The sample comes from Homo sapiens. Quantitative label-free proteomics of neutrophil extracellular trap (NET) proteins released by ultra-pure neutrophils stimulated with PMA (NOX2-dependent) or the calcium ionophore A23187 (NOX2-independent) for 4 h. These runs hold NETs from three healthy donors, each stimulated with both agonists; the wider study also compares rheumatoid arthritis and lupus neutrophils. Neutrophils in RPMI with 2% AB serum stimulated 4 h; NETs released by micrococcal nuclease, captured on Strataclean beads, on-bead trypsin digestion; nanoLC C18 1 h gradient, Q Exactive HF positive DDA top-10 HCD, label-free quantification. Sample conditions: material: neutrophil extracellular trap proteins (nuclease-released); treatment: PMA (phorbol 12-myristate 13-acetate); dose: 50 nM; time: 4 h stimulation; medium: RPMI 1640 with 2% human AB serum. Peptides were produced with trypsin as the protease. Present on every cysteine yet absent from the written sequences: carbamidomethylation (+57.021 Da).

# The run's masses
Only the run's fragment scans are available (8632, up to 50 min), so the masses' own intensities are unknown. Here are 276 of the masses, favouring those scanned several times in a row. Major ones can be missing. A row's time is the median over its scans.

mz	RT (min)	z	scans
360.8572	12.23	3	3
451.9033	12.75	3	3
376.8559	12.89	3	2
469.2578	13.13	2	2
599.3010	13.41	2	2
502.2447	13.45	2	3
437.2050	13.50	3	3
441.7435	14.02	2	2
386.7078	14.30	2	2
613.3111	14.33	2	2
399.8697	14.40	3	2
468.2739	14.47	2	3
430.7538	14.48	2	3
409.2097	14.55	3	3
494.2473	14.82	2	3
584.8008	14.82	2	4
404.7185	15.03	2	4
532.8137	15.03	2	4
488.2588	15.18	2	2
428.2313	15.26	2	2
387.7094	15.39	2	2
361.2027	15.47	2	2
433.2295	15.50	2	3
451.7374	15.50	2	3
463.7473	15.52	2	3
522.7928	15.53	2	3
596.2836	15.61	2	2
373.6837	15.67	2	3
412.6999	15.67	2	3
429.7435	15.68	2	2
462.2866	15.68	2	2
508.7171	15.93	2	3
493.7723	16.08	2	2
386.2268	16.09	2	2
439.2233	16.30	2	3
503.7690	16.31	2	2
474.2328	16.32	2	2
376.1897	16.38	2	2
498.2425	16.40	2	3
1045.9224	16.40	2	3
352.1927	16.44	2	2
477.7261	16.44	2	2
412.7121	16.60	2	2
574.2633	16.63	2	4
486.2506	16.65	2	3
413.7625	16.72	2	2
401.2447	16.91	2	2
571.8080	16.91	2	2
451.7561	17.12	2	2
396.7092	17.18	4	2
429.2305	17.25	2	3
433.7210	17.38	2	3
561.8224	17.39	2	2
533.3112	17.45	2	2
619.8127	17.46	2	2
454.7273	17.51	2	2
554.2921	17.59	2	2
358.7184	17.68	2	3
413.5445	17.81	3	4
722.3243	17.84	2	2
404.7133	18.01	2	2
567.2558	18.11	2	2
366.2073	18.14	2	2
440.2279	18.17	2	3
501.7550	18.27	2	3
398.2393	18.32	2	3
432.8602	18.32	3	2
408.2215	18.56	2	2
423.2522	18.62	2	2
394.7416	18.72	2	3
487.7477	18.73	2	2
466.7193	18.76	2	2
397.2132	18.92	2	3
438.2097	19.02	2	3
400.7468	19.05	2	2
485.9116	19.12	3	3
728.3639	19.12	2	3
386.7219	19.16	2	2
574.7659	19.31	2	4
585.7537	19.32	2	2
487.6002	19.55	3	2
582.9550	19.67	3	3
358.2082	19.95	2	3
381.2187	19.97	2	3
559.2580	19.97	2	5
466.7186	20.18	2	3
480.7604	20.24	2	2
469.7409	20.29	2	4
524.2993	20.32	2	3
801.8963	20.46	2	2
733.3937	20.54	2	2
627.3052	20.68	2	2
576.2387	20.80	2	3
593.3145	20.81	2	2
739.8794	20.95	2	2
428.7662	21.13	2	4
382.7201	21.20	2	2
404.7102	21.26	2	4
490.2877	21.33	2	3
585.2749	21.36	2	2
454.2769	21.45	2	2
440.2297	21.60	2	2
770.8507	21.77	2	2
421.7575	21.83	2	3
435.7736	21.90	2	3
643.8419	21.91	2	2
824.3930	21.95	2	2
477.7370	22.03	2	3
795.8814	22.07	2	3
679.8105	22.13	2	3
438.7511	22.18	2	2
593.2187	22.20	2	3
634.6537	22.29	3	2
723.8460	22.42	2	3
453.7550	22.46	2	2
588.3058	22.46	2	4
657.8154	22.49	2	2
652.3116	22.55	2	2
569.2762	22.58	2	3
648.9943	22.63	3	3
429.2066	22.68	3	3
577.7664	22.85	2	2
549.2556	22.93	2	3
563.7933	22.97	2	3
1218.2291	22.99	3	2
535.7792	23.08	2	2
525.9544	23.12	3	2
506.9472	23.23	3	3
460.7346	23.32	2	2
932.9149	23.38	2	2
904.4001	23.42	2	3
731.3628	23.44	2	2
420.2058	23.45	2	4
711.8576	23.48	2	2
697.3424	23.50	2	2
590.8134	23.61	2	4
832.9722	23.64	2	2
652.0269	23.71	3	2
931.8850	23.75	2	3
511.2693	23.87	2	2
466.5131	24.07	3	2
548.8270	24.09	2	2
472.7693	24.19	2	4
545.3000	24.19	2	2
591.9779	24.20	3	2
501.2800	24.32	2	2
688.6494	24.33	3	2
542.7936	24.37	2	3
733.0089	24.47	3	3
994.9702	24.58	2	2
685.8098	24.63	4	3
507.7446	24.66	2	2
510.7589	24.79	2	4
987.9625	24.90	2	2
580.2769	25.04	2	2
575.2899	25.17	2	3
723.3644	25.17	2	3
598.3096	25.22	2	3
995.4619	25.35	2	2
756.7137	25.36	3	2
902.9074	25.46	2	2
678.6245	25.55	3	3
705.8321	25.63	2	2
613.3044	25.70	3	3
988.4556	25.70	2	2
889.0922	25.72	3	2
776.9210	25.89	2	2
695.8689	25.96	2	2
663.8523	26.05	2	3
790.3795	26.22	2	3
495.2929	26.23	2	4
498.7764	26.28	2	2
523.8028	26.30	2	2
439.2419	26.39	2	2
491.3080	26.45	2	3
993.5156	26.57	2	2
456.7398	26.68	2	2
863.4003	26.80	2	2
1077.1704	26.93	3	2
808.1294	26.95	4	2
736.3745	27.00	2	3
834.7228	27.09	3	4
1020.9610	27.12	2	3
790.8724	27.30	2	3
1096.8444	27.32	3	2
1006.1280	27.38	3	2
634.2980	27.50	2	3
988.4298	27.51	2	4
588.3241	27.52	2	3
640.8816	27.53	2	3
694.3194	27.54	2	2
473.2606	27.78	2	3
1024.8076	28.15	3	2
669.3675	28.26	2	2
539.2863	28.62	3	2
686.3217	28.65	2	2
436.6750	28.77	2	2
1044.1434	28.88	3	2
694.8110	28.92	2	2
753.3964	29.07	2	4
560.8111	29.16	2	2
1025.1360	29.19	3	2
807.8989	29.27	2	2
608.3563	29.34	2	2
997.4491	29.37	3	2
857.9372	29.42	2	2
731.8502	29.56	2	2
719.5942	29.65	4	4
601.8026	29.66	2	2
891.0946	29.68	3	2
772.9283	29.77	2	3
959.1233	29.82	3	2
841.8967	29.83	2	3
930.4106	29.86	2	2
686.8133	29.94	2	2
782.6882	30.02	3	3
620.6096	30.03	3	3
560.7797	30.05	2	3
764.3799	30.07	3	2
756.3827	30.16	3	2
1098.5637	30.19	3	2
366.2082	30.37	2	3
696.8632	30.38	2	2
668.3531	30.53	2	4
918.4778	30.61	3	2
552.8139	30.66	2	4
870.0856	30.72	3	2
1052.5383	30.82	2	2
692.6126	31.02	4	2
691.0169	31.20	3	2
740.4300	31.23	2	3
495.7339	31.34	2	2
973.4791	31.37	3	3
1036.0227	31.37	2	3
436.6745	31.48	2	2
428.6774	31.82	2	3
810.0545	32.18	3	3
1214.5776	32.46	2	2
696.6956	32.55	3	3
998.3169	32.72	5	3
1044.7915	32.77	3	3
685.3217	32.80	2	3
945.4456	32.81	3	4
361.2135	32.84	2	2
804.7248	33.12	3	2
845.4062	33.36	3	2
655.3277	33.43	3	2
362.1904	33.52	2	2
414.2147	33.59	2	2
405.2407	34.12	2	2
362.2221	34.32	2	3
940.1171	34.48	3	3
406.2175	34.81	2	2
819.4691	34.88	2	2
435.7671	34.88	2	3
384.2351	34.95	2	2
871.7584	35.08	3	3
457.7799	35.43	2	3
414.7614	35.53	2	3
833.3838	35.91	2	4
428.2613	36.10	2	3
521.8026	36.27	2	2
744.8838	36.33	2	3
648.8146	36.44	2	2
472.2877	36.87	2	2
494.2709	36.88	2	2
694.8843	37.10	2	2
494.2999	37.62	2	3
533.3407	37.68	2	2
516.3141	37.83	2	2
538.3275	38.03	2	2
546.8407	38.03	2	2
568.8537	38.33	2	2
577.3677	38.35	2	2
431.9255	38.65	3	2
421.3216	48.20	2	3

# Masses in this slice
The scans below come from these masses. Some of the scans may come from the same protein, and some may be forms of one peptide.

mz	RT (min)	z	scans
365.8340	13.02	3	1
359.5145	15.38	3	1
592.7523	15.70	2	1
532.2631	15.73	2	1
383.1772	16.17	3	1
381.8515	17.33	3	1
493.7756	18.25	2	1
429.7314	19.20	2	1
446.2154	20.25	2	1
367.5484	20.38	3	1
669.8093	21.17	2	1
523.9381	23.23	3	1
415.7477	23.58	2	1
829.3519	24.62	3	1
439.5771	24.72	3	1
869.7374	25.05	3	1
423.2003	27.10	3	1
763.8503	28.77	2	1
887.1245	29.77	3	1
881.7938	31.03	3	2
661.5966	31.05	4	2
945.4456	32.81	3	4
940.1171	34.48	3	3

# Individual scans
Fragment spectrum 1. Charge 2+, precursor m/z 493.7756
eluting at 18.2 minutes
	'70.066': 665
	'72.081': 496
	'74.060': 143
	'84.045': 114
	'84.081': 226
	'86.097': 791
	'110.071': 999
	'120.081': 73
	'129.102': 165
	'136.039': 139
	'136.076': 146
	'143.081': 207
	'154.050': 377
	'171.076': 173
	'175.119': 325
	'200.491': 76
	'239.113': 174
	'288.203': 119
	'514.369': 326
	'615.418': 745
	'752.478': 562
Interpretation: SM[Oxidation]HTLLLR
ID confidence: 0.99
Assigned peaks:
74.06: immonium T
86.10: immonium L/I
110.07: immonium H
171.08: b2-CH4SO
175.12: y1
239.11: int. HT
288.20: y2
514.37: y4
615.42: y5
752.48: y6

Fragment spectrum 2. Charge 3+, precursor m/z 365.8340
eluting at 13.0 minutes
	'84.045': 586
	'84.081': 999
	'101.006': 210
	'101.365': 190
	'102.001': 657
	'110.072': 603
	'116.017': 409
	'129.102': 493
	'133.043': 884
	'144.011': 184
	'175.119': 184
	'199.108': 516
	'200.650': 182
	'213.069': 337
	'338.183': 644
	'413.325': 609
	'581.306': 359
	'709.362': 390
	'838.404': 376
Interpretation: CPEQDKYR
ID confidence: 0.99
Assigned peaks:
84.05: immonium E-H2O
84.08: immonium K-NH3
133.04: a1
175.12: y1
338.18: y2
581.31: y4
709.36: y5
838.40: y6

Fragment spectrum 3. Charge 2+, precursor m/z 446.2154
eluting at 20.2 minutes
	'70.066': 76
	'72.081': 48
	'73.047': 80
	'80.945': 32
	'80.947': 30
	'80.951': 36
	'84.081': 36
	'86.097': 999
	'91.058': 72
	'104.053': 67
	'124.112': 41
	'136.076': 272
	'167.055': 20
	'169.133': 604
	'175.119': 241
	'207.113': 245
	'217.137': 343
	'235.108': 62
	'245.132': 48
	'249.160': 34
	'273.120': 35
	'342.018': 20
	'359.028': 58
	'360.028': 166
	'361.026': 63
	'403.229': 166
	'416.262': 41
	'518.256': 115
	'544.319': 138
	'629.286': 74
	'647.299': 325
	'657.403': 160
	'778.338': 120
Interpretation: LMEDLDR
ID confidence: 0.99
Assigned peaks:
86.10: immonium L/I
104.05: immonium M
175.12: y1
217.14: a2
245.13: b2
273.12: y2-NH3
403.23: y3
518.26: y4
629.29: y5-H2O
647.30: y5
778.34: y6

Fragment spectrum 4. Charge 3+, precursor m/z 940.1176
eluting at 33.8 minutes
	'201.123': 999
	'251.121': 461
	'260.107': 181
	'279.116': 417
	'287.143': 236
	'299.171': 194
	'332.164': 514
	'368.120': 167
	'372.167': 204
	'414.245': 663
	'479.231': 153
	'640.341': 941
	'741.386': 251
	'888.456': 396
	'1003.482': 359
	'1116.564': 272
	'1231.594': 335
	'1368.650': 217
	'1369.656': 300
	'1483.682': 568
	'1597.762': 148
Interpretation: SLMFMQWGQLLDHDLDFTPEPAAR
ID confidence: 0.99
Assigned peaks:
201.12: b2
251.12: int. MF-CO
260.11: int. MQ
279.12: int. MF
299.17: int. GQL
332.16: b3
368.12: int. DHD
372.17: int. QWG
414.25: y4
479.23: b4
640.34: y6
741.39: y7
888.46: y8
1003.48: y9
1116.56: y10
1231.59: y11
1368.65: y12
1369.66: y12 isotope
1483.68: y13

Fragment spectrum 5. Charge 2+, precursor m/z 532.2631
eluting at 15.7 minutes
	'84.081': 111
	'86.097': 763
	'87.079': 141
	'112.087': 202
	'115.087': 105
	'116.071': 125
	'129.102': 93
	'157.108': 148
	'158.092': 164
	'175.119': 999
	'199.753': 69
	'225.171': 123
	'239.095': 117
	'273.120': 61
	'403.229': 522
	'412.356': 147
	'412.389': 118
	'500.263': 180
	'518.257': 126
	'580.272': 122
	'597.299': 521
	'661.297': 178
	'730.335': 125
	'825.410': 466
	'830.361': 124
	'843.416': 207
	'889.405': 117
Relative to scan 3, this peptide measures about 172.10 Da heavier. Shared peaks include scan 3's y1, y3 and y4.
Interpretation: RLM[Oxidation]EDLDR
ID confidence: 0.75
Next best: another sequence or form, probability 0.25
Assigned peaks:
86.10: immonium L/I
112.09: immonium R-NH3
157.11: y1-H2O
158.09: y1-NH3
175.12: y1
273.12: y2-NH3
403.23: y3
500.26: parent-CH4SO++
518.26: y4
597.30: b5-CH4SO
661.30: b5
730.34: y6-CH4SO
825.41: b7-CH4SO
843.42: y7-CH4SO
889.41: b7

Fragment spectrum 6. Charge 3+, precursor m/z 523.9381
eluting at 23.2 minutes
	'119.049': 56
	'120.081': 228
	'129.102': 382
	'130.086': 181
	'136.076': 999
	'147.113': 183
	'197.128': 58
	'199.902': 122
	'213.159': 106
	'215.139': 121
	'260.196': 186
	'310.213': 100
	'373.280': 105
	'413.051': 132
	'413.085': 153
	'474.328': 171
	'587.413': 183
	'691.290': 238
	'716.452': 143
Interpretation: KSDTSGDYEITLLK
ID confidence: 0.99
Assigned peaks:
129.10: y1-H2O
130.09: y1-NH3
136.08: immonium Y
147.11: y1
197.13: int. IT-H2O
215.14: int. IT
260.20: y2
373.28: y3
474.33: y4
587.41: y5
691.29: b7
716.45: y6

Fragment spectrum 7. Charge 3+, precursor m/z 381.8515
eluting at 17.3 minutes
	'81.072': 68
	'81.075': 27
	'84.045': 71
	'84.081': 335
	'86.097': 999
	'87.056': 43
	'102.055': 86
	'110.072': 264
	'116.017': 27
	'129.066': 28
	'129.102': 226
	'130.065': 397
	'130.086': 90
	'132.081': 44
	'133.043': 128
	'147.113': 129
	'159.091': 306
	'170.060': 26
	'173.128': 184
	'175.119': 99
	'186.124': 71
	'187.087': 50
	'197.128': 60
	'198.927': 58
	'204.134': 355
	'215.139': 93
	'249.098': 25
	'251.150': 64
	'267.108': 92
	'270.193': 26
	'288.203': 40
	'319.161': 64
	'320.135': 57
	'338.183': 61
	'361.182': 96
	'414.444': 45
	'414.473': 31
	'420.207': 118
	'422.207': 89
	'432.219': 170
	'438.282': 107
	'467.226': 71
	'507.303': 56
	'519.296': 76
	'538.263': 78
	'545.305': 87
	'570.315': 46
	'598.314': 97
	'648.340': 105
Interpretation: SIHEAWTDGK
ID confidence: 0.99
Assigned peaks:
84.05: immonium E-H2O
84.08: immonium K-NH3
86.10: immonium L/I
102.06: immonium E
110.07: immonium H
129.10: y1-H2O
130.09: y1-NH3
147.11: y1
159.09: immonium W
173.13: a2
186.12: y2-H2O
204.13: y2
249.10: int. HE-H2O
251.15: int. IH
267.11: int. HE
319.16: y3
338.18: b3
420.21: y4
467.23: b4
538.26: b5

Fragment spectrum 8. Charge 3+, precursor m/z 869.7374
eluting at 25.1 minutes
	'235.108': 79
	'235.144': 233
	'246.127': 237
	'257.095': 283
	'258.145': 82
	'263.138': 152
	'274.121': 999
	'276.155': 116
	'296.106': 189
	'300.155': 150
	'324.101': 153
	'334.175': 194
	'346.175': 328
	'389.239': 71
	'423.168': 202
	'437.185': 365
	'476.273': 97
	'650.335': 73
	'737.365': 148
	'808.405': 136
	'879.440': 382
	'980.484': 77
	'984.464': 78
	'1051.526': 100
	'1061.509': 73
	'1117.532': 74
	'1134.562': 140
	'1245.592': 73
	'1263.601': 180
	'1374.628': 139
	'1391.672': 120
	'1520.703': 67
Interpretation: not identified

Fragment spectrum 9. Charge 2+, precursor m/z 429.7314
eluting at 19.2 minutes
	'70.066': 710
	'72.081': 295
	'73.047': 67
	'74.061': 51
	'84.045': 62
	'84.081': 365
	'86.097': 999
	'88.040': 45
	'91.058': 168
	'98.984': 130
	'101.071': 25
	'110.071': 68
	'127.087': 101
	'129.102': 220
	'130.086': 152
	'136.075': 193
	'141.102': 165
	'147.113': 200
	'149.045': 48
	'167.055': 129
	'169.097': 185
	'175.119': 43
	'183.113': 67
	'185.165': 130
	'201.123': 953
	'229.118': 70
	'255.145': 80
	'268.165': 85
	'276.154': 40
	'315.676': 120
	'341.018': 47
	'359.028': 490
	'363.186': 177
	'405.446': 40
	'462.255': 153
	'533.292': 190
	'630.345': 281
Interpretation: DLPAVSEK
ID confidence: 0.99
Assigned peaks:
70.07: immonium P
72.08: immonium V
84.05: immonium E-H2O
84.08: immonium K-NH3
86.10: immonium L/I
88.04: a1
129.10: y1-H2O
130.09: y1-NH3
141.10: int. PA-CO
147.11: y1
169.10: int. PA
201.12: a2
229.12: b2
268.17: int. PAV
276.15: y2
315.68: y6++
363.19: y3
462.26: y4
533.29: y5
630.35: y6

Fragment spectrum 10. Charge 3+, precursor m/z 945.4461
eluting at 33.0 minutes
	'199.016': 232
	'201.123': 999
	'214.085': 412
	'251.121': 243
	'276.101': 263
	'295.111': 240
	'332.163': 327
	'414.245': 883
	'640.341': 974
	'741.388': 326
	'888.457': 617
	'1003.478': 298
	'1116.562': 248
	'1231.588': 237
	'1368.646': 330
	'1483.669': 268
Against scan 4, the neutral mass is about 15.99 Da heavier. Recurring here: scan 4's y6, y7, y8, y9, y10, y11, y12 and y13.
Interpretation: SLMFM[Oxidation]QWGQLLDHDLDFTPEPAAR
ID confidence: 0.85
Next best: another sequence or form, probability 0.15
Assigned peaks:
201.12: b2
276.10: int. M[Oxidation]Q
295.11: int. FM[Oxidation]
332.16: b3
414.25: y4
640.34: y6
741.39: y7
888.46: y8
1003.48: y9
1116.56: y10
1231.59: y11
1368.65: y12
1483.67: y13

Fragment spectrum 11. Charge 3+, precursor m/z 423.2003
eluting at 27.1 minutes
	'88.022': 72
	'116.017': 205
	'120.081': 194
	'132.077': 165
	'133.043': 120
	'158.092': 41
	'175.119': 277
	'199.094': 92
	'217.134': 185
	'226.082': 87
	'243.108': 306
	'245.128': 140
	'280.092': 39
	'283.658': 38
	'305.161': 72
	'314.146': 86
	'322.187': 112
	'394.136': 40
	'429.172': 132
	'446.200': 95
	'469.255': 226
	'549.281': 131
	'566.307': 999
Interpretation: NQADCIPFFR
ID confidence: 0.99
Assigned peaks:
120.08: immonium F
133.04: immonium C(cam)
158.09: y1-NH3
175.12: y1
217.13: int. PF-CO
226.08: b2-NH3
243.11: b2
245.13: int. PF
283.66: y4++
305.16: y2-NH3
314.15: b3
322.19: y2
429.17: b4
469.26: y3
549.28: y4-NH3
566.31: y4

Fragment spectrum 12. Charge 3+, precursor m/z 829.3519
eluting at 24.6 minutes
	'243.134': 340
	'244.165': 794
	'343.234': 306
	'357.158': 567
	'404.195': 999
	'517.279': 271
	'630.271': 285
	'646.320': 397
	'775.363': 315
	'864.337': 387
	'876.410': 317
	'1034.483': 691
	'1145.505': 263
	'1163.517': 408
Interpretation: CPVCLSM[Oxidation]EGCLEGTTEEICPK
ID confidence: 0.99
Assigned peaks:
243.13: int. LE
244.17: y2
357.16: b3
404.20: y3
517.28: y4
630.27: b5
646.32: y5
775.36: y6
864.34: b7
876.41: y7
1034.48: y9
1145.51: y10-H2O
1163.52: y10

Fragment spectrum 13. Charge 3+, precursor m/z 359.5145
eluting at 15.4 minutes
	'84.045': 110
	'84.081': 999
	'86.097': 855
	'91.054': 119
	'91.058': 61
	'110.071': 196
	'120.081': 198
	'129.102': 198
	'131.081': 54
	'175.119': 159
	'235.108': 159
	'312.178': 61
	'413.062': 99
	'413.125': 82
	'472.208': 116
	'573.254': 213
Interpretation: KDFLTCHR
ID confidence: 0.99
Assigned peaks:
84.08: immonium K-NH3
86.10: immonium L/I
110.07: immonium H
120.08: immonium F
175.12: y1
312.18: y2
472.21: y3
573.25: y4

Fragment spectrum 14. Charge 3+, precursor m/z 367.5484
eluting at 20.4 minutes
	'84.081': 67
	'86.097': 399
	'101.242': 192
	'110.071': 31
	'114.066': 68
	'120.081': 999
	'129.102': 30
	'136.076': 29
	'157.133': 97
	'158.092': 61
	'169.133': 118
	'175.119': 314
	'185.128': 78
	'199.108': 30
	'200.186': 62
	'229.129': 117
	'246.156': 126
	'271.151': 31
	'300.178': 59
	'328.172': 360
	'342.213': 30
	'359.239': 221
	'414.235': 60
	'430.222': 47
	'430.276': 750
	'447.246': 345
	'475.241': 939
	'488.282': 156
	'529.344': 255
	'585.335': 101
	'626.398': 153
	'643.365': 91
Interpretation: RNGFPVALAR
ID confidence: 0.99
Assigned peaks:
86.10: immonium L/I
120.08: immonium F
157.13: int. AL-CO
158.09: y1-NH3
175.12: y1
185.13: int. AL
229.13: y2-NH3
246.16: y2
271.15: b2
300.18: a3
328.17: b3
342.21: y3-NH3
359.24: y3
430.28: y4
447.25: a4
475.24: b4
529.34: y5
626.40: y6

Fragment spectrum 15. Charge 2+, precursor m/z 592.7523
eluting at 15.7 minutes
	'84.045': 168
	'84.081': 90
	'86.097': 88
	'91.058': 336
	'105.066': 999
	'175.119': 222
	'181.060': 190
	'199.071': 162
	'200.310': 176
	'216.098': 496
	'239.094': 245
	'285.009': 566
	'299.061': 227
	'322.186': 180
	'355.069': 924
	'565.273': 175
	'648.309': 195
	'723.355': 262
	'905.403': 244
Interpretation: SQEQM[Oxidation]NEFR
ID confidence: 0.99
Assigned peaks:
84.05: immonium E-H2O
175.12: y1
199.07: b2-NH3
216.10: b2
322.19: y2
565.27: y4
648.31: y5-CH4SO

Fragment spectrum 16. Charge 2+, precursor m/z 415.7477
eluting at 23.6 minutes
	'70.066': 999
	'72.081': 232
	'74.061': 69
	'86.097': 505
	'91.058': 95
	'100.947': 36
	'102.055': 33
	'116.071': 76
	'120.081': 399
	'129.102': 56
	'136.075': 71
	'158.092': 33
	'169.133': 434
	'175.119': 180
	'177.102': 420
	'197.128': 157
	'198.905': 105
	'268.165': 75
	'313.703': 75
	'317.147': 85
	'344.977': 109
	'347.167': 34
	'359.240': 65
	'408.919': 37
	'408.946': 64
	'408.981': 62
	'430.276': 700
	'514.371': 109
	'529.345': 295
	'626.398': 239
Against scan 14, the neutral mass is about 270.14 Da lighter. Recurring here: scan 14's y1, y3, y4, y5 and y6.
Interpretation: GFPVALAR
ID confidence: 0.99
Assigned peaks:
70.07: immonium P
72.08: immonium V
86.10: immonium L/I
120.08: immonium F
158.09: y1-NH3
169.13: int. PV-CO
175.12: y1
177.10: a2
197.13: int. PV
268.17: int. PVA
313.70: y6++
359.24: y3
430.28: y4
529.35: y5
626.40: y6

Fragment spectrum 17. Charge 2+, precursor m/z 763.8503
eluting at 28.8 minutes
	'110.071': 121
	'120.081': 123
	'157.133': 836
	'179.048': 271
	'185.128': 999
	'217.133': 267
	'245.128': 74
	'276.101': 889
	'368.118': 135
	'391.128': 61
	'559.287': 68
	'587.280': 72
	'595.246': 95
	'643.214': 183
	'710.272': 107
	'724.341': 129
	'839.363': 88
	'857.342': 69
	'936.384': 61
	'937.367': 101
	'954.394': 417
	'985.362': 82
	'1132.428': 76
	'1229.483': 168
Interpretation: ALLPFDNLHDDPC
ID confidence: 0.99
Assigned peaks:
110.07: immonium H
120.08: immonium F
157.13: a2
179.05: y1
185.13: b2
217.13: int. PF-CO
245.13: int. PF
276.10: y2
368.12: int. HDD
391.13: y3
587.28: int. PFDNL
643.21: y5
724.34: int. PFDNLH
985.36: y8
1132.43: y9
1229.48: y10

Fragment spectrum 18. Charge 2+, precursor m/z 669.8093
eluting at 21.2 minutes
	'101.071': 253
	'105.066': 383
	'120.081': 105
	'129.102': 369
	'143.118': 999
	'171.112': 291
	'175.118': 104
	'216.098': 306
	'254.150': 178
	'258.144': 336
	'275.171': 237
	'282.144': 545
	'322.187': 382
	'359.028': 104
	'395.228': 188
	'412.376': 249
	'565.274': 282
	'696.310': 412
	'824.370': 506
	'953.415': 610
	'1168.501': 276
Compared with scan 15, the neutral mass is about 154.11 Da heavier. Shared peaks include scan 15's y1, y2 and y4.
Interpretation: GISQEQMNEFR
ID confidence: 0.99
Assigned peaks:
101.07: immonium Q
120.08: immonium F
143.12: a2
171.11: b2
175.12: y1
216.10: int. SQ
258.14: b3
322.19: y2
565.27: y4
696.31: y5
824.37: y6
953.42: y7
1168.50: y9

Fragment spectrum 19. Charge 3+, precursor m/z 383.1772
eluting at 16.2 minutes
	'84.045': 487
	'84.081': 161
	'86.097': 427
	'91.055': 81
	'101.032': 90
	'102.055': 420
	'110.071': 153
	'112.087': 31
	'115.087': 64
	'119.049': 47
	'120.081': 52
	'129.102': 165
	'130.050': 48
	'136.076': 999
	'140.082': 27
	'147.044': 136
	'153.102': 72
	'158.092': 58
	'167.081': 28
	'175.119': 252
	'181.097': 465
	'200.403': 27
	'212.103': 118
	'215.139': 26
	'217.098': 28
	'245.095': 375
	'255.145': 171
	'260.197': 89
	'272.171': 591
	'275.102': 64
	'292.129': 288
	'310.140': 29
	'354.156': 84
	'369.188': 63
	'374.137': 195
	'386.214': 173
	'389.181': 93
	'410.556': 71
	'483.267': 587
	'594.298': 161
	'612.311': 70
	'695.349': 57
Interpretation: YQPM[Oxidation]EPNPR
ID confidence: 0.99
Assigned peaks:
84.05: immonium E-H2O
102.06: immonium E
112.09: immonium R-NH3
136.08: immonium Y
158.09: y1-NH3
175.12: y1
212.10: int. PN
217.10: int. PM[Oxidation]-CO
245.10: int. PM[Oxidation]
255.15: y2-NH3
272.17: y2
275.10: b2-NH3
292.13: b2
369.19: y3-NH3
374.14: int. PM[Oxidation]E
386.21: y3
389.18: b3
483.27: y4
594.30: y5-H2O
612.31: y5
695.35: y6-CH4SO

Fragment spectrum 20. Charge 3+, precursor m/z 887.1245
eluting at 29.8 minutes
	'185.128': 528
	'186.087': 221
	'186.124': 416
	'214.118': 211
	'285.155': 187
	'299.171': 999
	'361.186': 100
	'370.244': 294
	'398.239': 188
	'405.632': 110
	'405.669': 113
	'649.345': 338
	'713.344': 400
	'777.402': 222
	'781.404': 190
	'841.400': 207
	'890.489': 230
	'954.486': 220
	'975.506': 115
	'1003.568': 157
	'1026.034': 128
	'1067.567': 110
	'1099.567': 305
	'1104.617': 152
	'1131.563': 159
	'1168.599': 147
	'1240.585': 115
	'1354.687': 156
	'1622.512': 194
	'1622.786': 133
Interpretation: IANVFTNAFRYGHTLIQPFM[Oxidation]FR
ID confidence: 0.90
Assigned peaks:
185.13: b2
186.09: int. AN
186.12: int. NV-CO
214.12: int. NV
285.16: int. ANV
299.17: b3
361.19: int. NVF
370.24: a4
398.24: b4
649.35: y5-CH4SO
713.34: y5
777.40: y6-CH4SO
841.40: y6
890.49: y7-CH4SO
954.49: y7
1003.57: y8-CH4SO
1067.57: y8
1099.57: y18-CH4SO++
1104.62: y9-CH4SO
1131.56: y18++
1354.69: b12

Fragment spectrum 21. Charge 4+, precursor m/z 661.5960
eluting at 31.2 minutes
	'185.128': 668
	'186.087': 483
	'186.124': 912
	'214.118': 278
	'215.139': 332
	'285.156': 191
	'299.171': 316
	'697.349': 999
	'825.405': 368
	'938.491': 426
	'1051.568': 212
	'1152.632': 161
Against scan 20, the neutral mass is about 16.00 Da lighter. The peaks in common include scan 20's b2 and b3. Shifted by that mass: that scan's y5 to 697.35, y6 to 825.41, y7 to 938.49, y8 to 1051.57.
Interpretation: IANVFTNAFRYGHTLIQPFMFR
ID confidence: 0.90
Assigned peaks:
185.13: b2
186.09: int. AN
186.12: int. NV-CO
214.12: int. NV
215.14: int. TL
285.16: int. ANV
299.17: b3
697.35: y5
825.41: y6
938.49: y7
1051.57: y8
1152.63: y9

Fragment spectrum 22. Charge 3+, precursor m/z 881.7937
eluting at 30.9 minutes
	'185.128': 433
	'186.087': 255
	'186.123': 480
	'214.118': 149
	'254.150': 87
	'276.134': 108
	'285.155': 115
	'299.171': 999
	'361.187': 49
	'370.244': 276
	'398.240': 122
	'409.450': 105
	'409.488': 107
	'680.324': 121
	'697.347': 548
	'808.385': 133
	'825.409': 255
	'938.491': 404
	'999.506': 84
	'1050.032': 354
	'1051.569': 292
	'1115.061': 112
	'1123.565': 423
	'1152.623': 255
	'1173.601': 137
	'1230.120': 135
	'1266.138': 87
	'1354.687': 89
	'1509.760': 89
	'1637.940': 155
The same neutral mass as scan 21, at another charge and at about the same time. Recurring here: scan 21's b2, b3, y5, y6, y7, y8 and y9.
Interpretation: IANVFTNAFRYGHTLIQPFMFR
ID confidence: 0.99
Assigned peaks:
185.13: b2
186.09: int. AN
186.12: int. NV-CO
214.12: int. NV
285.16: int. ANV
299.17: b3
361.19: int. NVF
370.24: a4
398.24: b4
680.32: y5-NH3
697.35: y5
808.39: y6-NH3
825.41: y6
938.49: y7
999.51: y16++
1050.03: y17++
1051.57: y8
1115.06: y18-NH3++
1123.57: y18++
1152.62: y9
1230.12: y20++
1354.69: b12
1509.76: y12

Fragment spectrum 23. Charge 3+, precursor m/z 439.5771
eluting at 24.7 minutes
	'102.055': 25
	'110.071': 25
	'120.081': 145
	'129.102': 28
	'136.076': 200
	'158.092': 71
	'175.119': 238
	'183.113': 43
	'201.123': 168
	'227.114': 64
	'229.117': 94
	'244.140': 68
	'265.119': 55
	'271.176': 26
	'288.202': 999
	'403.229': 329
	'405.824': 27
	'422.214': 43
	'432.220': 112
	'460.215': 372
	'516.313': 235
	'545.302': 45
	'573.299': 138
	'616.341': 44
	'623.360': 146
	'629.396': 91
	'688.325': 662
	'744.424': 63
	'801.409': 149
Interpretation: SRSEIDLLDIR
ID confidence: 0.99
Assigned peaks:
102.06: immonium E
158.09: y1-NH3
175.12: y1
201.12: int. ID-CO
227.11: b2-NH3
229.12: int. ID
244.14: b2
271.18: y2-NH3
288.20: y2
403.23: y3
432.22: a4
460.22: b4
516.31: y4
545.30: a5
573.30: b5
629.40: y5
688.33: b6
744.42: y6
801.41: b7

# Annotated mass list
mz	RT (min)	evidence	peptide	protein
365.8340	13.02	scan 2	CPEQDKYR	MPO
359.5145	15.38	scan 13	KDFLTCHR	CD177
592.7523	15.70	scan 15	SQEQM[Oxidation]NEFR	ACTN1
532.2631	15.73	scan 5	RLM[Oxidation]EDLDR (uncertain)	S100A6, if the peptide is right
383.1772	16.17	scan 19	YQPM[Oxidation]EPNPR	MPO
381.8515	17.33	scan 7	SIHEAWTDGK	ACTN1 (or a close relative)
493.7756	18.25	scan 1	SM[Oxidation]HTLLLR	MPO
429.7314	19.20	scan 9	DLPAVSEK	PKM
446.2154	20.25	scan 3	LMEDLDR	S100A6
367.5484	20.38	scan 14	RNGFPVALAR	MPO
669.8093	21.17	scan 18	GISQEQMNEFR	ACTN1
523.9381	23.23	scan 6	KSDTSGDYEITLLK	ANXA3
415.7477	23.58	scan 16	GFPVALAR	MPO
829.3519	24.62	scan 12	CPVCLSM[Oxidation]EGCLEGTTEEICPK	CD177
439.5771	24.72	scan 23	SRSEIDLLDIR	ANXA3
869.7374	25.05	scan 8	unknown	-
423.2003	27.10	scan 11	NQADCIPFFR	MPO
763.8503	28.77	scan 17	ALLPFDNLHDDPC	MPO (or a close relative)
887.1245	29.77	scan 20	IANVFTNAFRYGHTLIQPFM[Oxidation]FR	MPO
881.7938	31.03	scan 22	IANVFTNAFRYGHTLIQPFMFR	MPO
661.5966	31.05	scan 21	IANVFTNAFRYGHTLIQPFMFR	MPO
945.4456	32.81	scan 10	SLMFM[Oxidation]QWGQLLDHDLDFTPEPAAR	MPO
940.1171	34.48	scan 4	SLMFMQWGQLLDHDLDFTPEPAAR	MPO

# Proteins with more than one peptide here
- Scans 1, 2, 4, 10, 11, 14, 16, 17, 19, 20, 21 and 22: 9 peptides of Myeloperoxidase (MPO, P05164). These scans cover residues 167-174, 219-228, 249-272, 305-314, 375-387, 414-421, 490-511 and 516-524 of its 745 residues. 1 of the peptides could also come from a close relative.
- Scans 6 and 23: 2 peptides of Annexin A3 (ANXA3, P12429). These scans cover residues 278-288 and 304-317 of its 323 residues.
- Scans 7, 15 and 18: 3 peptides of Alpha-actinin-1 (ACTN1, P12814). These scans cover residues 404-413 and 742-752 of its 892 residues. 1 of the peptides could also come from a close relative.
- Scans 12 and 13: 2 peptides of CD177 antigen (CD177, Q8N6Q3). These scans cover residues 133-153 and 206-213 of its 437 residues.